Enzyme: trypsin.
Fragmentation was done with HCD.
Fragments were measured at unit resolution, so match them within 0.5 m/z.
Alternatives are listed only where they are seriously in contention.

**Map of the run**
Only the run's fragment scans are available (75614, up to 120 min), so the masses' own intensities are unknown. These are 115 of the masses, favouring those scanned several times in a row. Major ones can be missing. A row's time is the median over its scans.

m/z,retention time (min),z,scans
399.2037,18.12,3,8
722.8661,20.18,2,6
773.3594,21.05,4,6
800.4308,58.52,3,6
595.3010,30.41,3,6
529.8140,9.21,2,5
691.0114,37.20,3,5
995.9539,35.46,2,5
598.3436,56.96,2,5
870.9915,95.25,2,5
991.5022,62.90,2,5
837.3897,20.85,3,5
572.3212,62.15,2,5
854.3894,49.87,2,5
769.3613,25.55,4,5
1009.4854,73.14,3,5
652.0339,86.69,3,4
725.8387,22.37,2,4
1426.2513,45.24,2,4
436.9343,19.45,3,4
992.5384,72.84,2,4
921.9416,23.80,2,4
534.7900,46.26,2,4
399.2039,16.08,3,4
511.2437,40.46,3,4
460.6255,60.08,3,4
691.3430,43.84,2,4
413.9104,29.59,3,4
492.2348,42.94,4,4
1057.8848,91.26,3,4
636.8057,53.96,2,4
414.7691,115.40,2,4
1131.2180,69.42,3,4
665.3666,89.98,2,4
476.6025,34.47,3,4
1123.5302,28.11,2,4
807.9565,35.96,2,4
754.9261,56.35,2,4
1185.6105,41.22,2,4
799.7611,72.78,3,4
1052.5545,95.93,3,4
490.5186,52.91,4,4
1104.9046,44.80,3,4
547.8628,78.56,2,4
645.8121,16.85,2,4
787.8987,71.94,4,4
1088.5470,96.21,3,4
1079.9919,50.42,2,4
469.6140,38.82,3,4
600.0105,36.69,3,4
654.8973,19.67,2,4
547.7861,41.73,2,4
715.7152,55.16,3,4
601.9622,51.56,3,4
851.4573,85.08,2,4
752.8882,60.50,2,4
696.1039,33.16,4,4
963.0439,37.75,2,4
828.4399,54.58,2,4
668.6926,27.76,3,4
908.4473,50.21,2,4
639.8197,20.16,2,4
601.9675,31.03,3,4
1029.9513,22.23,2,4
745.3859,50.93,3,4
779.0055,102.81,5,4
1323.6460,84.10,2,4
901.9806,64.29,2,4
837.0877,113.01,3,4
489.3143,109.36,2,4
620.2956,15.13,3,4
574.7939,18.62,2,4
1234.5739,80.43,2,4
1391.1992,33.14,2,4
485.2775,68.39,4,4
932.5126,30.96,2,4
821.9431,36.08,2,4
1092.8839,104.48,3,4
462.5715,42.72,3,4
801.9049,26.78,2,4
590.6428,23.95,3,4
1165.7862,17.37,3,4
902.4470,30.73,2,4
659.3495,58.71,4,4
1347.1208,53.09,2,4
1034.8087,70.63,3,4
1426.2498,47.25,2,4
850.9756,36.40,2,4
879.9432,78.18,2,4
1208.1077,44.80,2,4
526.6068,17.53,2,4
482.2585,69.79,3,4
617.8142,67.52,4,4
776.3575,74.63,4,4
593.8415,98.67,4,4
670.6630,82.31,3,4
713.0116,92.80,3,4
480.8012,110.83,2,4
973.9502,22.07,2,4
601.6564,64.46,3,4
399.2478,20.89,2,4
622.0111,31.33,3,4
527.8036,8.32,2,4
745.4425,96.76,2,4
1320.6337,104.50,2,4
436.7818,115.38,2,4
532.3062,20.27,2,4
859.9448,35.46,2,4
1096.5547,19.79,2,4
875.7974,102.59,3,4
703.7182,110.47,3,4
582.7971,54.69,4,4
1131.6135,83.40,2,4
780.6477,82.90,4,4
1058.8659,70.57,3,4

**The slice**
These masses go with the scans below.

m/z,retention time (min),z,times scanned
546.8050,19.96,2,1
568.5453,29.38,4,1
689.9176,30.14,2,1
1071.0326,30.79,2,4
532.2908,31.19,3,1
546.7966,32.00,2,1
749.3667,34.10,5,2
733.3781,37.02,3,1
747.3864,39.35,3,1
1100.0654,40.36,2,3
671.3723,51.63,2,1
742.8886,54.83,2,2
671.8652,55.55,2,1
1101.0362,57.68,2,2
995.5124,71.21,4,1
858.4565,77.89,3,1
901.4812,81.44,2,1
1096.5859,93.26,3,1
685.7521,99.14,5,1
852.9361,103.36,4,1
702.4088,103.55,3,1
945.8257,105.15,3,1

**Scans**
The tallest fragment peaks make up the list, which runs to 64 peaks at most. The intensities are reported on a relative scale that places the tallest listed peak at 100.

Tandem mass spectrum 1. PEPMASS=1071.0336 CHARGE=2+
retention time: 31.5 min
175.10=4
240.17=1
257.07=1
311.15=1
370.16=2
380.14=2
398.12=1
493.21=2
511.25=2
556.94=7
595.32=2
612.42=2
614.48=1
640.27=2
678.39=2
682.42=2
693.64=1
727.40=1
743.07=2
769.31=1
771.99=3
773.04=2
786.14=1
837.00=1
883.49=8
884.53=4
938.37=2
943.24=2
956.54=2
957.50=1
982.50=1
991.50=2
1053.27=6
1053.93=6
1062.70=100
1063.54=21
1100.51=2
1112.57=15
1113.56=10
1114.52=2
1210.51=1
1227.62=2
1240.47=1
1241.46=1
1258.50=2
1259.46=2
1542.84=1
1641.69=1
Top hit: QQASLEEQN[+0.9840]NDALSPAIRR (0.85)
Annotation:
175.10  y1
311.15  b3-NH3
511.25  b5-NH3
556.94  y10^2
612.42  y5
743.07  y13^2
883.49  y8
884.53  y8+i
943.24  y17^2
1112.57  y10
1113.56  y10+i
1258.50  b11

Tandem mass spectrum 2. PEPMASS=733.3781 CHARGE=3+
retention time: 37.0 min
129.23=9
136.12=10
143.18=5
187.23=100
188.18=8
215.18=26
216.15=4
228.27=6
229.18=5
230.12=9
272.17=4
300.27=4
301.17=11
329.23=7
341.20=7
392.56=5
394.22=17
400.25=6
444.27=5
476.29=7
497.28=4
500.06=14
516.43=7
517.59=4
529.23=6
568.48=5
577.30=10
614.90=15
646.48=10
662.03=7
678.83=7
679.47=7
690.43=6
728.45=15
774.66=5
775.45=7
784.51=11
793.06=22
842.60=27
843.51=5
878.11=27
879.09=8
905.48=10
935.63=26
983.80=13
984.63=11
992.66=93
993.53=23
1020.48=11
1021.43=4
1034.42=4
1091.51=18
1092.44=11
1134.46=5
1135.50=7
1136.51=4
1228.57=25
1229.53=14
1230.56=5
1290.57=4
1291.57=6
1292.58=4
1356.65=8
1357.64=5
Top hit: TLNDAVEVKHADNTLTFGPR (0.99)
Annotation:
187.23  a2
215.18  b2
272.17  y2
301.17  a3
444.27  b4
476.29  y4
497.28  b5-H2O
577.30  y5
614.90  y11^2
678.83  y12^2
690.43  y6
728.45  y13^2
793.06  y14^2
842.60  y15^2
878.11  y16^2
905.48  y8
935.63  y17^2 or b17^2
992.66  y18^2
1020.48  y9
1021.43  y9+i
1091.51  y10
1092.44  y10+i
1228.57  y11
1229.53  y11+i
1356.65  y12
1357.64  y12+i

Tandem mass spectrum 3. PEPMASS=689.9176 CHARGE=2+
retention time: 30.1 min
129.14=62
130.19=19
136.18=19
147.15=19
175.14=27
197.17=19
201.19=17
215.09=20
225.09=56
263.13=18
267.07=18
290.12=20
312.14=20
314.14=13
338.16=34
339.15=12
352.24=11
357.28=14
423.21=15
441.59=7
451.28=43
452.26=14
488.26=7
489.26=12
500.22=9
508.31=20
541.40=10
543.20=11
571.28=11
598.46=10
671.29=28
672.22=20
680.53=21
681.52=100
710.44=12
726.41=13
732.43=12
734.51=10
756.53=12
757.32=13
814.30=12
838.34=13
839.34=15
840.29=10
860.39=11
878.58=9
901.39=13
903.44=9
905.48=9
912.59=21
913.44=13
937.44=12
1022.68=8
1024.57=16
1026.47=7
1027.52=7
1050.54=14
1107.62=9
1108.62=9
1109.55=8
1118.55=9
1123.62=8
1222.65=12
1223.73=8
Top hit: RVVGQLGQVLGPR (0.99)
Annotation:
129.14  a1
175.14  y1
312.14  y3-NH3
338.16  b3-NH3
541.40  y5
710.44  b7
726.41  y7
838.34  b8
839.34  y8
840.29  y8+i
937.44  b9
1022.68  a10
1024.57  y10
1050.54  b10
1107.62  b11
1123.62  y11
1222.65  y12
1223.73  y12+i

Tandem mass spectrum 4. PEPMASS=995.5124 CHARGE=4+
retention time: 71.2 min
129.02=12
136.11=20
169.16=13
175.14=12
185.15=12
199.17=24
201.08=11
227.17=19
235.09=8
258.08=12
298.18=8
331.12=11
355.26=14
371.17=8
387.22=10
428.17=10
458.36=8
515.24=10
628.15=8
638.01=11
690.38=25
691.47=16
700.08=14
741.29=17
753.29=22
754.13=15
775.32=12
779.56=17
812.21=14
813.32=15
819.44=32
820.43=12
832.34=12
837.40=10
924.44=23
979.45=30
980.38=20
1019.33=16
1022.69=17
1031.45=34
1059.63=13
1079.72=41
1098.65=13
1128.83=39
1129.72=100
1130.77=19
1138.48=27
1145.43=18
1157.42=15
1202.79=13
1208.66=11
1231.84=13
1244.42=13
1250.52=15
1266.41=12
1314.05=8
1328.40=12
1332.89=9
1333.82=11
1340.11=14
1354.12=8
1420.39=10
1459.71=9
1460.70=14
Top hit: LLQESGIPEAKDYAGFPVGGQFLVSENPDVVN[+0.9840]HHLAK as its M+2 isotope (0.80) / LLQESGIPEAKDYAGFPVGGQFLVSENPDVVNHHLAK as its M+3 isotope (0.10)
A deamidated peptide is hard to tell from a heavier isotope of the unmodified one.
Annotation for the first candidate:
129.02  y1-H2O
136.11  imm. Y
199.17  a2
201.08  y2-NH3
227.17  b2
331.12  y3
355.26  b3
628.15  b6
741.29  b7
819.44  y7
1022.69  y19-H2O^2
1031.45  y19^2
1079.72  b21^2 or y30^3
1129.72  y21^2
1231.84  y23^2
1244.42  y11
1460.70  y13

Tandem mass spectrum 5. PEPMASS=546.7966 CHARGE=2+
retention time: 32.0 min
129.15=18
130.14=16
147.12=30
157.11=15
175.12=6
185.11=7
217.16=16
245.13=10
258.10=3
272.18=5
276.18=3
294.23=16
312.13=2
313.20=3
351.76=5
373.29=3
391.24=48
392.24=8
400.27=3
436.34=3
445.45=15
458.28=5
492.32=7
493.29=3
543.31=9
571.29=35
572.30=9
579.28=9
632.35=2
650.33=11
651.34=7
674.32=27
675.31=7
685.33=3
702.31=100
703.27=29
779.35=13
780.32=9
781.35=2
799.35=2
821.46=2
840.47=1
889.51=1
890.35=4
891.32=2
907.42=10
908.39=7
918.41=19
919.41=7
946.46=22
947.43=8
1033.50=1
Top hit: RDVSIMPFK (0.99)
Annotation:
129.15  a1
147.12  y1
272.18  b2
276.18  y2-H2O
294.23  y2
351.76  b6^2
373.29  y3-H2O
391.24  y3
392.24  y3+i
400.27  b7^2
458.28  b4
543.31  a5
571.29  b5
572.30  b5+i
674.32  a6
685.33  b6-NH3
702.31  b6
703.27  b6+i
799.35  b7
821.46  y7
918.41  y8-H2O or a8
946.46  b8
947.43  b8+i

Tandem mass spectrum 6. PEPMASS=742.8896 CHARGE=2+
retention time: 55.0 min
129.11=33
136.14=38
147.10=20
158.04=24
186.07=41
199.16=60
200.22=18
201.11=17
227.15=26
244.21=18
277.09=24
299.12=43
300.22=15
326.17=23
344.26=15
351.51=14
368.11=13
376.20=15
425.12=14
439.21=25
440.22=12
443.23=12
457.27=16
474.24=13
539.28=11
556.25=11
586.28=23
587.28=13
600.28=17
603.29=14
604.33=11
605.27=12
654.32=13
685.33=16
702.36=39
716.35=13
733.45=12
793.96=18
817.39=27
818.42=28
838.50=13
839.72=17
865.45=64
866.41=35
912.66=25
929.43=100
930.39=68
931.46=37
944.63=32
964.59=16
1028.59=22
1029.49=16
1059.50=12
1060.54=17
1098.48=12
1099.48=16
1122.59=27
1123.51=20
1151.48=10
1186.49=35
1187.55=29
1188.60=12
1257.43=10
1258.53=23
Top hit: NAISAVPVM[+15.9949]PWRQ (0.99)
Annotation:
129.11  y1-H2O
147.10  y1
158.04  a2
186.07  b2
299.12  b3
368.11  b4-H2O
439.21  b5-H2O
457.27  b5
539.28  b6-NH3
556.25  b6
586.28  y4
733.45  y5
929.43  y7
930.39  y7+i
1028.59  y8
1029.49  y8+i
1099.48  y9
1186.49  y10
1187.55  y10+i

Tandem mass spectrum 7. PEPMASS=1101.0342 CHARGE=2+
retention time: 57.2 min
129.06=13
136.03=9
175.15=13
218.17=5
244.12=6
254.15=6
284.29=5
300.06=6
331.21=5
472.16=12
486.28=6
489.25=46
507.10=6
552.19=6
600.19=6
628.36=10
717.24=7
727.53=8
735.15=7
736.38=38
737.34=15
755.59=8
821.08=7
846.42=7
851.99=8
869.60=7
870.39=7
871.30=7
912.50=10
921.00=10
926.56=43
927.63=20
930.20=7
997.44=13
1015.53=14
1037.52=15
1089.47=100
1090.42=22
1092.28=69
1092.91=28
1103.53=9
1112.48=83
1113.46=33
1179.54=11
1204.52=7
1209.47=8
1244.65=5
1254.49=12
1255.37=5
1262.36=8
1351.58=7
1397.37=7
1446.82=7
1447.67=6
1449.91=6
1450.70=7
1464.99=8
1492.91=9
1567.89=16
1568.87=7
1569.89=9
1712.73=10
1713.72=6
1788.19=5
Top hit: RSVESYKFN[+0.9840]GWELDINSR (0.99)
Annotation:
129.06  a1
136.03  imm. Y
175.15  y1
472.16  b4
489.25  y4
717.24  y6
846.42  y7
921.00  y15-H2O^2
997.44  b8
1015.53  y8-NH3
1089.47  y9
1090.42  y9+i
1092.28  parent-H2O^2
1092.91  parent-NH3^2
1112.48  b9
1113.46  b9+i
1204.52  y10
1351.58  y11
1712.73  b14
1713.72  b14+i

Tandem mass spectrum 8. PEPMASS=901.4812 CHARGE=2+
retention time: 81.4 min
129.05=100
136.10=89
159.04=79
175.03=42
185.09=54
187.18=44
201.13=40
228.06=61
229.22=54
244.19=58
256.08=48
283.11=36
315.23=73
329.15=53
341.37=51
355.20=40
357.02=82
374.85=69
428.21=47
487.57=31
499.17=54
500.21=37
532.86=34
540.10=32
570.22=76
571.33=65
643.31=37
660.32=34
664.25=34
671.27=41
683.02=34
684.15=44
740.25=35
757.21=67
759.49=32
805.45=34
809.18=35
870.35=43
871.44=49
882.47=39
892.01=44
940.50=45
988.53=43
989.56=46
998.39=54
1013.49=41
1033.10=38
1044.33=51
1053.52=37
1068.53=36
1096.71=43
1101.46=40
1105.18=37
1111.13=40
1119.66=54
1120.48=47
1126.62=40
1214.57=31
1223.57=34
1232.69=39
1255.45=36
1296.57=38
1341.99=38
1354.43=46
Top hit: AGDIAAAIGLKDVTTGDTL (0.99)
Annotation:
129.05  b2
244.19  b3
357.02  b4
428.21  b5
499.17  b6
570.22  b7
740.25  b9
1096.71  b12
1119.66  y11
1120.48  y11+i
1232.69  y12
1296.57  b14

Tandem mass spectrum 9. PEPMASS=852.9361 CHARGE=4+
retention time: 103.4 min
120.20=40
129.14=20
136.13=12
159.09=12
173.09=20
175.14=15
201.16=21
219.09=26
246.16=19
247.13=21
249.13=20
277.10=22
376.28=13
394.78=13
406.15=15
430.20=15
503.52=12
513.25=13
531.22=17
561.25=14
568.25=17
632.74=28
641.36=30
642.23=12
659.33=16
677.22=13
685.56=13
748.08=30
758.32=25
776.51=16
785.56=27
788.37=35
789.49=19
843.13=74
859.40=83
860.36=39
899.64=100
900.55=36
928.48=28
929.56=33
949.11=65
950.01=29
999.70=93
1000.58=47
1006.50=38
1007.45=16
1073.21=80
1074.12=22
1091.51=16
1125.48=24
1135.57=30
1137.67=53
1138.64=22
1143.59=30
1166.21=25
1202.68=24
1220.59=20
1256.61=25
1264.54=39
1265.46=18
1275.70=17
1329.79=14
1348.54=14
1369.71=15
Top hit: LRQDQFAFEEFTVLDTVIMGHKELWEVK (0.99)
Annotation:
120.20  imm. F
129.14  y1-H2O
159.09  imm. W
246.16  y2
394.78  b6^2
430.20  b7^2
513.25  b4
561.25  y4
568.25  b9^2
632.74  b10^2
641.36  b5
642.23  b5+i
685.56  y11^2
785.56  y13^2
788.37  b6
789.49  b6+i
843.13  y14^2
859.40  b7
860.36  b7+i
899.64  y15^2
949.11  y16^2
999.70  y17^2
1006.50  b8
1007.45  b8+i
1073.21  y18^2
1125.48  y9
1135.57  b9
1137.67  y19^2
1256.61  y10
1264.54  b10
1265.46  b10+i
1275.70  y21^2
1369.71  y11

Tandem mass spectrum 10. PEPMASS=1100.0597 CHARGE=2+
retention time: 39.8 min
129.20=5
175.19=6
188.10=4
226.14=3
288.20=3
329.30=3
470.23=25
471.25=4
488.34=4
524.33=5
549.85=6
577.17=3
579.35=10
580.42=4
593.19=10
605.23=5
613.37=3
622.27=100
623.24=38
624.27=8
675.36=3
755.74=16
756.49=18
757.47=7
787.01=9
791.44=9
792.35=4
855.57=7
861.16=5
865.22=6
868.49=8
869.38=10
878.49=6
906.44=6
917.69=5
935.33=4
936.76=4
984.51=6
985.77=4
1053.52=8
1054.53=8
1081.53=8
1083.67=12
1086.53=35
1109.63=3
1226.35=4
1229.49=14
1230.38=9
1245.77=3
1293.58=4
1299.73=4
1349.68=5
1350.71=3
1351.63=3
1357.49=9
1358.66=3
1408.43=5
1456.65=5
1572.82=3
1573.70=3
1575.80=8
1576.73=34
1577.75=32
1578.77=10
Top hit: TLNDAVEVKHADN[+0.9840]TLTFGPR (0.60)
Annotation:
175.19  y1
577.17  y5
755.74  b14^2
791.44  y7
792.35  y7+i
869.38  y16-H2O^2
878.49  y16^2
906.44  y8
1229.49  y11
1230.38  y11+i
1293.58  b12
1357.49  y12
1358.66  y12+i
1408.43  b13
1456.65  y13

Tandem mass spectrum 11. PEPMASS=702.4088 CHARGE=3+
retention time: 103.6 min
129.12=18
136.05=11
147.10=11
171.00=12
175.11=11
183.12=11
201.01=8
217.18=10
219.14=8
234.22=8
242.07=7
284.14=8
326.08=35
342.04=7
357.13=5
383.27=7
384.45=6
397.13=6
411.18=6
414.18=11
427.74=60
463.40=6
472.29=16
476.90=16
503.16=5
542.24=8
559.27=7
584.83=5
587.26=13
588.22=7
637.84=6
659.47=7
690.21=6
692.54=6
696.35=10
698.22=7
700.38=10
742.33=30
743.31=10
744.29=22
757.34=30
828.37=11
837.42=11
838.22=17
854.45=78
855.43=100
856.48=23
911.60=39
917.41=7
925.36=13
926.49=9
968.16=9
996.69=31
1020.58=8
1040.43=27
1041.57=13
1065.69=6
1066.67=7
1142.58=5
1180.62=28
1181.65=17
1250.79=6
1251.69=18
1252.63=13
Top hit: MLIRVEIPIDAPGIDALLR (0.99)
Annotation:
175.11  y1
201.01  y3^2
383.27  y3-H2O
427.74  y8^2
463.40  y9^2
472.29  y4
476.90  b8^2
587.26  y5
696.35  parent-H2O^3
700.38  y6
742.33  b6
743.31  b6+i
757.34  y7
837.42  b7-H2O or y8-NH3
854.45  y8
855.43  b7
856.48  b7+i
925.36  y9
926.49  y9+i
1040.43  y10
1041.57  y10+i
1065.69  b9
1180.62  b10
1181.65  b10+i
1251.69  b11
1252.63  b11+i

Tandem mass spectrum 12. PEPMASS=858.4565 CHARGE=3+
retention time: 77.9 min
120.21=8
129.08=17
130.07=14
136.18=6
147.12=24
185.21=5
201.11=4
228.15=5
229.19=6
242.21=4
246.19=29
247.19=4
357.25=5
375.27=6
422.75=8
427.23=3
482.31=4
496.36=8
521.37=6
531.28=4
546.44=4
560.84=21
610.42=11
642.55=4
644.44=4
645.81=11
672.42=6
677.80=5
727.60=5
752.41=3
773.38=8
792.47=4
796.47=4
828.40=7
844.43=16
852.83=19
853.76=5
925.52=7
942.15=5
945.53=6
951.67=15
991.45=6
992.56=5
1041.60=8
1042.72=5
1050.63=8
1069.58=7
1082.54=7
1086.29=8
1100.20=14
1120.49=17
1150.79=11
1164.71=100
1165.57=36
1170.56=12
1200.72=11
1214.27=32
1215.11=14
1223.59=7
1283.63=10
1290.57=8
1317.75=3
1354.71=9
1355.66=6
Top hit: no peptide assigned

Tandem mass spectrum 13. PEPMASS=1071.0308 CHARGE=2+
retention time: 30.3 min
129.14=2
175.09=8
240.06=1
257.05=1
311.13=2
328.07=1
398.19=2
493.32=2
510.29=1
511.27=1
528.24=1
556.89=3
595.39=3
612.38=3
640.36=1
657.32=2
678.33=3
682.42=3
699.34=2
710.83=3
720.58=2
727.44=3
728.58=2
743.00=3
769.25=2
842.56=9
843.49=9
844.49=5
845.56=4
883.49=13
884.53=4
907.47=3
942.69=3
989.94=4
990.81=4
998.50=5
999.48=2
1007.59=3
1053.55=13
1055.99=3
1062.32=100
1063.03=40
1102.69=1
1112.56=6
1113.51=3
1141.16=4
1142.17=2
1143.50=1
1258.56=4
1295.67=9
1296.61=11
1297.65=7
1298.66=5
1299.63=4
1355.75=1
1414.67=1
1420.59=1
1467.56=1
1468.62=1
Same precursor as scan 1. Shared peaks include that scan's b11, y1, y5, y8, y10, y10^2 and y13^2.
Top hit: QQASLEEQN[+0.9840]NDALSPAIRR (0.60) / QQASLEEQNN[+0.9840]DALSPAIRR (0.25) / QQASLEEQ[+0.9840]NNDALSPAIRR (0.15)
Same sequence; the site is what is uncertain.
Annotation for the first candidate:
175.09  y1
240.06  b2-NH3
257.05  b2
311.13  b3-NH3
328.07  b3
528.24  b5
556.89  y10^2
595.39  y5-NH3
612.38  y5
657.32  b6
678.33  y12^2
682.42  y6-NH3
699.34  y6
743.00  y13^2
769.25  b7-NH3
883.49  y8
884.53  y8+i
907.47  y16^2
998.50  y9
999.48  y9+i
1062.32  parent-H2O^2
1112.56  y10
1113.51  y10+i
1143.50  b10
1258.56  b11

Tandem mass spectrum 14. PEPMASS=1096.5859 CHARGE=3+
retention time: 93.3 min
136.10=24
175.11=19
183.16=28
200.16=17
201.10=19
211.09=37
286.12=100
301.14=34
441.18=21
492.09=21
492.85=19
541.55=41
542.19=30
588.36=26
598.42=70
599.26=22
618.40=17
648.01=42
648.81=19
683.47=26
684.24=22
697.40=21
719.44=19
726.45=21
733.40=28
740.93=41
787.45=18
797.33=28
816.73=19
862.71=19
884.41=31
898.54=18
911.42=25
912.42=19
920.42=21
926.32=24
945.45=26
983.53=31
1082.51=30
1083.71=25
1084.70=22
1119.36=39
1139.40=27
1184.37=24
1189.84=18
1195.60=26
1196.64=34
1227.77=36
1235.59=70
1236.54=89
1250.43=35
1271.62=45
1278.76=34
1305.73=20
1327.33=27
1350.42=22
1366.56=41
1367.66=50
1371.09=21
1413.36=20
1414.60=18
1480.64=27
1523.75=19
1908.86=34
Top hit: ARGAQATDIVVLVVAADDGVMPQTIEAIQHAK (0.90)
Annotation:
200.16  a2 or y2-H2O
201.10  y2-NH3
211.09  b2-NH3
492.09  b10^2
541.55  b11^2
598.42  b12^2
618.40  y11^2
648.01  b13^2
697.40  b14^2
733.40  y13^2 or b15^2
884.41  b9
983.53  b10
1082.51  b11
1139.40  b23^2
1195.60  b12
1235.59  y11
1366.56  y12
1367.66  y26^2

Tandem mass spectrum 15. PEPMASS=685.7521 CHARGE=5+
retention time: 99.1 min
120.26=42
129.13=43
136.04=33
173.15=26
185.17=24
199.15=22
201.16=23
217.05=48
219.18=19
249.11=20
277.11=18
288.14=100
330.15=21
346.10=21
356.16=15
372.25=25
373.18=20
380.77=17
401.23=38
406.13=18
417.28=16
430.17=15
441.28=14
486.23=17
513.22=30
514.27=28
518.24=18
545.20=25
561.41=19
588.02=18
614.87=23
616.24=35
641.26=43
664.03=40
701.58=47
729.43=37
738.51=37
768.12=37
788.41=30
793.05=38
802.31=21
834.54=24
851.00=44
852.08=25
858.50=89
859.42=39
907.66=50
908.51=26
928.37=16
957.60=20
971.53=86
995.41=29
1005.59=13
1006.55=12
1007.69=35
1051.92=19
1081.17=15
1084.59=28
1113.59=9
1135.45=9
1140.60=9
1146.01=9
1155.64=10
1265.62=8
Relative to scan 9, this peptide measures about 16.01 Da heavier. Recurring here: that scan's b4, b5, b6, b7^2, b9 and y4. Shifted by that mass, divided by the ion's charge: that scan's y14^2 to 851.00, y15^2 to 907.66, y17^2 to 1007.69, y18^2 to 1081.17, y19^2 to 1146.01.
Top hit: LRQDQFAFEEFTVLDTVIM[+15.9949]GHKELWEVK (0.98)
Annotation:
120.26  imm. F
129.13  y1-H2O
136.04  b2^2
430.17  b7^2
513.22  b4
561.41  y4
641.26  b5
788.41  b6
851.00  y14^2
907.66  y15^2
1007.69  y17^2
1081.17  y18^2
1135.45  b9
1146.01  y19^2

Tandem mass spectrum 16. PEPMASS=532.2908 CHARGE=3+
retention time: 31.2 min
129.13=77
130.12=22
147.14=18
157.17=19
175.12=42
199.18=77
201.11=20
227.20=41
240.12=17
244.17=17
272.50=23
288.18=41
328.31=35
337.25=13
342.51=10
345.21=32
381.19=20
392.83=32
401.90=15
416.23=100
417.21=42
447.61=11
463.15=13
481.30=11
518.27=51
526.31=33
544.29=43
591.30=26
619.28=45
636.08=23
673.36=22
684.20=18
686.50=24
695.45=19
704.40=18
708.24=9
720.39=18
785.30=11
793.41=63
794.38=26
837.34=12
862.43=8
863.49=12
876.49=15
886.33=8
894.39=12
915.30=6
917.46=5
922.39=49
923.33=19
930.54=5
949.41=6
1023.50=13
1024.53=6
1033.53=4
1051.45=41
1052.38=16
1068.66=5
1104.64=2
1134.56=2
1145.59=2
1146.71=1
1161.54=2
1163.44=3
Top hit: [-17.0265]-QIRPLSDEEKAGLR (0.99)
Annotation:
157.17  y1-H2O
175.12  y1
240.12  b4^2
288.18  y2
337.25  y6^2
345.21  y3
381.19  b3
401.90  y7^2
416.23  y4
544.29  y5
591.30  b5
673.36  y6
793.41  b7
794.38  b7+i
917.46  y8
922.39  b8
923.33  b8+i
1033.53  b9-H2O
1051.45  b9
1052.38  b9+i
1161.54  b10-H2O

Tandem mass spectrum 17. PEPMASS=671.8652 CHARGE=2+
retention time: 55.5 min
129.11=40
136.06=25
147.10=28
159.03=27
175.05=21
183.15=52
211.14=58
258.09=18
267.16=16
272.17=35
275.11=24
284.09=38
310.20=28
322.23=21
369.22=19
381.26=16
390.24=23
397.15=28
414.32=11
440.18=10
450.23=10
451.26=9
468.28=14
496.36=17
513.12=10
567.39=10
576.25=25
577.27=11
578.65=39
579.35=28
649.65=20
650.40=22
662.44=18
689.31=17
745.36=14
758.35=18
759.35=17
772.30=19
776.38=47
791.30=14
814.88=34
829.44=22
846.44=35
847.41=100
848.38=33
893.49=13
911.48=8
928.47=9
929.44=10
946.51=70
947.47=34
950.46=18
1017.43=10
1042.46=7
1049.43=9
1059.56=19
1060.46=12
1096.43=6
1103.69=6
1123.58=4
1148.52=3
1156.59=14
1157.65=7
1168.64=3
Top hit: DAPLVASLSVN[+0.9840]QK (0.90) / DAPLVASLSVNQ[+0.9840]K (0.05)
Same sequence; the site is what is uncertain.
Annotation for the first candidate:
129.11  y1-H2O
147.10  y1
159.03  a2
258.09  y2-NH3
275.11  y2
284.09  b3
369.22  a4
390.24  y3
397.15  b4
468.28  a5
496.36  b5
567.39  b6
576.25  y5
577.27  y5+i
578.65  y11^2
689.31  y6
758.35  y7-H2O
776.38  y7
829.44  y8-H2O
847.41  y8
848.38  y8+i
928.47  y9-H2O
929.44  y9-NH3
946.51  y9
947.47  y9+i
1042.46  y10-NH3
1059.56  y10
1060.46  y10+i
1156.59  y11
1157.65  y11+i
1168.64  a12

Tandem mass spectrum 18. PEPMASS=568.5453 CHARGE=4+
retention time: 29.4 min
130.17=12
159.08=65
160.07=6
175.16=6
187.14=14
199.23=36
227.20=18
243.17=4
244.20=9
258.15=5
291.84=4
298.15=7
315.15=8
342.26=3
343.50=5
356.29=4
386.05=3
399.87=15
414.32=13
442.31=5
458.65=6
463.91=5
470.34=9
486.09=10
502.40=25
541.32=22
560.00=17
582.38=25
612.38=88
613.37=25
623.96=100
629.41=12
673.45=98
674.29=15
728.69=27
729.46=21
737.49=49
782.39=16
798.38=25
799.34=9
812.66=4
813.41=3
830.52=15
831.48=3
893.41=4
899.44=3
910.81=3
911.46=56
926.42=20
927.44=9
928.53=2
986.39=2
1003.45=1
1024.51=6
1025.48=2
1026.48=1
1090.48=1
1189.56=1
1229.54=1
Top hit: RIAEAAWQVNESTENIGARR (0.99)
Annotation:
159.08  imm. W
175.16  y1
399.87  b7^2
458.65  y8^2
463.91  b8^2
470.34  b4
502.40  y9^2
541.32  b5
612.38  b6
613.37  b6+i
623.96  y11^2
673.45  y12^2
728.69  b13^2 or y13-H2O^2
737.49  y13^2
798.38  b7
799.34  b7+i
830.52  y14^2
899.44  y8-NH3
926.42  b8
927.44  b8+i
986.39  y9-NH3
1003.45  y9

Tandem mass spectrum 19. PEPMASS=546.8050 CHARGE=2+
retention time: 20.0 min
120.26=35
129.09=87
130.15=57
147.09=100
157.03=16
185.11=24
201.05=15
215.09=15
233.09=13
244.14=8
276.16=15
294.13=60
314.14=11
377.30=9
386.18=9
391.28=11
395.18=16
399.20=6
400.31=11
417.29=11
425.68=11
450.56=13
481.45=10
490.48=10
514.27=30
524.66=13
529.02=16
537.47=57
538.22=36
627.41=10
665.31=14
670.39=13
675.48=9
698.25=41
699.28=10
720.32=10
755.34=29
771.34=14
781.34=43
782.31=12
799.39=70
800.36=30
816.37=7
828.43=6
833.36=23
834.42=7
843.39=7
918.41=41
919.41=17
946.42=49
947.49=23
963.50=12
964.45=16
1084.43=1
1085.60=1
Top hit: LERDLATFK (0.99)
Annotation:
129.09  y1-H2O
147.09  y1
215.09  a2
276.16  y2-H2O
294.13  y2
314.14  b5^2
395.18  y3
399.20  b3
400.31  b7^2
425.68  y7^2
490.48  y8^2
514.27  b4
537.47  parent-H2O^2
627.41  b5
670.39  a6
698.25  b6
699.28  b6+i
781.34  b7-H2O
782.31  b7-H2O+i
799.39  b7
800.36  b7+i
946.42  b8
947.49  b8+i

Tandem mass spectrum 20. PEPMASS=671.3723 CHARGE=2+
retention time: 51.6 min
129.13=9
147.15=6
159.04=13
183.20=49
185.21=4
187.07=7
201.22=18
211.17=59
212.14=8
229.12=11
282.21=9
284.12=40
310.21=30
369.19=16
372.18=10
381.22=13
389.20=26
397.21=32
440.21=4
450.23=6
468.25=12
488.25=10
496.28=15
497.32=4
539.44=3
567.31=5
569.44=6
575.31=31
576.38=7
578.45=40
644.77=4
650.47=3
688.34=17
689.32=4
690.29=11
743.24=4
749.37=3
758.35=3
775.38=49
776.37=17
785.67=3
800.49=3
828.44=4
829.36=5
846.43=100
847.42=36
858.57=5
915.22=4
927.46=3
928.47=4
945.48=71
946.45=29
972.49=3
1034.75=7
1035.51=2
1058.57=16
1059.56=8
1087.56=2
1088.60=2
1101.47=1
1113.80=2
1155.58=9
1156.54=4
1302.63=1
Against scan 17, the neutral mass is about 0.99 Da lighter. The peaks in common include that scan's b3, b4, b5, b6, y1 and y11^2.
Top hit: DAPLVASLSVNQK (0.99)
Annotation:
129.13  y1-H2O
147.15  y1
159.04  a2
187.07  b2
284.12  b3
369.19  a4
372.18  y3-NH3
389.20  y3
397.21  b4
468.25  a5
488.25  y4
496.28  b5
497.32  b5+i
567.31  b6
569.44  y11-H2O^2
575.31  y5
576.38  y5+i
578.45  y11^2
688.34  y6
689.32  y6+i
749.37  b8-H2O
758.35  y7-NH3
775.38  y7
776.37  y7+i
828.44  y8-H2O
829.36  y8-NH3
846.43  y8
847.42  y8+i
927.46  y9-H2O
928.47  y9-NH3
945.48  y9
946.45  y9+i
1058.57  y10
1059.56  y10+i
1155.58  y11
1156.54  y11+i

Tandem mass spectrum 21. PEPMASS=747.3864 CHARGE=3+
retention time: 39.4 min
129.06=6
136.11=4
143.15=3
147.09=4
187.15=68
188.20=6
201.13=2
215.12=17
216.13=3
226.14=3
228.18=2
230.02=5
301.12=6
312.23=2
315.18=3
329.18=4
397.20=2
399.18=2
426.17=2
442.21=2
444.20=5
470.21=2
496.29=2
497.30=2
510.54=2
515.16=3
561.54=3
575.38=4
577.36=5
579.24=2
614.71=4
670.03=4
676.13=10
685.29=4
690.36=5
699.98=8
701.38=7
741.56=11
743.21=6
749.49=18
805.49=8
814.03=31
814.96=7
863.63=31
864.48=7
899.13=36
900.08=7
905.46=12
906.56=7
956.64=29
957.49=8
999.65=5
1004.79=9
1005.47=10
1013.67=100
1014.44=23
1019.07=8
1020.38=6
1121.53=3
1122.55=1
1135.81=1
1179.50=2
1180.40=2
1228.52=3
Relative to scan 2, the neutral mass is about 42.02 Da heavier. The peaks in common include scan 2's b2, b4, y5, y6, y8, y9, y11 and y11^2. Shifted by that mass, divided by the ion's charge: scan 2's y12^2 to 699.98, y13^2 to 749.49, y14^2 to 814.03, y15^2 to 863.63, y16^2 to 899.13.
Top hit: TLNDAVEVK[+42.0106]HADNTLTFGPR (0.85)
Annotation:
187.15  a2
215.12  b2
301.12  a3
426.17  b4-H2O
444.20  b4
497.30  b5-H2O
515.16  b5
575.38  b10^2
577.36  y5
614.71  y11^2
676.13  y18^3
690.36  y6
699.98  y12^2
741.56  parent-H2O^3
743.21  b7
749.49  y13^2
814.03  y14^2
863.63  y15^2
899.13  y16^2
905.46  y8
906.56  y8+i
956.64  y17^2 or b17^2
1004.79  y18-H2O^2 or y18-NH3^2
1013.67  y18^2
1020.38  y9
1228.52  y11

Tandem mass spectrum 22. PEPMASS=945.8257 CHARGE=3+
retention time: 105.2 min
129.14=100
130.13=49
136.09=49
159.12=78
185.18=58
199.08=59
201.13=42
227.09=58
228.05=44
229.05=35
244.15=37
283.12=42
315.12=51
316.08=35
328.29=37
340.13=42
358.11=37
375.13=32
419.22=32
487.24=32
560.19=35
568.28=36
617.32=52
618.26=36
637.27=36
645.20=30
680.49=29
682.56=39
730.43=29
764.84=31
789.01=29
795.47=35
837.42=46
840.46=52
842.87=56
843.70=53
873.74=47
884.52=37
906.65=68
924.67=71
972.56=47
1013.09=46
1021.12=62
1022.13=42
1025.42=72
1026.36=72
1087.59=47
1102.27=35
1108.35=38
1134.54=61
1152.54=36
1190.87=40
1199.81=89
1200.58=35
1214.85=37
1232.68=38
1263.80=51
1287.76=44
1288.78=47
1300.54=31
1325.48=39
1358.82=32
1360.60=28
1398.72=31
Top hit: M[+15.9949]YKENITEPEILASLDELIGRWAK (0.99)
Annotation:
129.14  y1-H2O
136.09  imm. Y
159.12  imm. W
283.12  a2
560.19  y4
568.28  b4
617.32  y5
730.43  y6
972.56  y8
1021.12  y18^2
1025.42  b8
1087.59  y9
1134.54  y20^2
1287.76  y11
1358.82  y12

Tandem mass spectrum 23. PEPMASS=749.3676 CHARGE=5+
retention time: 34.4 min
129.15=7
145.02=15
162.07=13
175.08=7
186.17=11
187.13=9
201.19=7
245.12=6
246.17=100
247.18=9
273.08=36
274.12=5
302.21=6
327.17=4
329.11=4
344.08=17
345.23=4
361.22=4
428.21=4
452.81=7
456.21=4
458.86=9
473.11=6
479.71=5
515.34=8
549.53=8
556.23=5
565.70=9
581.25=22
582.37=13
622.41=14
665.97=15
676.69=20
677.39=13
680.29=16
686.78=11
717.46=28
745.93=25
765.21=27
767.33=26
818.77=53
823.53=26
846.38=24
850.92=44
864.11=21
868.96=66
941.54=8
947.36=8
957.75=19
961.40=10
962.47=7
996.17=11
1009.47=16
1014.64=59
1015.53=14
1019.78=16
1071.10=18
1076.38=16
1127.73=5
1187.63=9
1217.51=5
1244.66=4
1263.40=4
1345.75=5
Top hit: SGQAETLADHEGRHLLPSVVHYQQQGHSVGYDAR (0.99)
Annotation:
145.02  b2
175.08  y1
245.12  a3
246.17  y2
273.08  b3
327.17  b4-NH3
344.08  b4
361.22  y3
452.81  y8^2
456.21  b5-NH3
473.11  b5
556.23  b6-H2O
581.25  y5
676.69  b13^2 or y18^3
680.29  y6
767.33  y7
823.53  y14^2
868.96  y23^3
947.36  b26^3
961.40  y9
962.47  y9+i
996.17  y26^3
1014.64  y18^2
1019.78  y27^3
1071.10  y19^2
1127.73  y20^2
1217.51  y11
1345.75  y12

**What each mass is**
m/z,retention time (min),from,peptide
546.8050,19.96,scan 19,LERDLATFK
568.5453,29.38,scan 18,RIAEAAWQVNESTENIGARR
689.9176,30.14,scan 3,RVVGQLGQVLGPR
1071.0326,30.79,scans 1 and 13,QQASLEEQN[+0.9840]NDALSPAIRR
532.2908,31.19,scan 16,[-17.0265]-QIRPLSDEEKAGLR
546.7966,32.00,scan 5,RDVSIMPFK
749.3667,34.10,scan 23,SGQAETLADHEGRHLLPSVVHYQQQGHSVGYDAR
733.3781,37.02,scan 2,TLNDAVEVKHADNTLTFGPR
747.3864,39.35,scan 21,TLNDAVEVK[+42.0106]HADNTLTFGPR
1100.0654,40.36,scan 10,TLNDAVEVKHADN[+0.9840]TLTFGPR (uncertain)
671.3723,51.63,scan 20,DAPLVASLSVNQK
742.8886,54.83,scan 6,NAISAVPVM[+15.9949]PWRQ
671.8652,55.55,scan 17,DAPLVASLSVN[+0.9840]QK (site uncertain)
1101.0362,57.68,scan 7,RSVESYKFN[+0.9840]GWELDINSR
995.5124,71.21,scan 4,LLQESGIPEAKDYAGFPVGGQFLVSENPDVVN[+0.9840]HHLAK as its M+2 isotope (uncertain)
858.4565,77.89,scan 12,unassigned
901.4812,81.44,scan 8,AGDIAAAIGLKDVTTGDTL
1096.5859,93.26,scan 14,ARGAQATDIVVLVVAADDGVMPQTIEAIQHAK
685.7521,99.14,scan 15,LRQDQFAFEEFTVLDTVIM[+15.9949]GHKELWEVK
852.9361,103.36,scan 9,LRQDQFAFEEFTVLDTVIMGHKELWEVK
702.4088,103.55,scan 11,MLIRVEIPIDAPGIDALLR
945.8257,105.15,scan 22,M[+15.9949]YKENITEPEILASLDELIGRWAK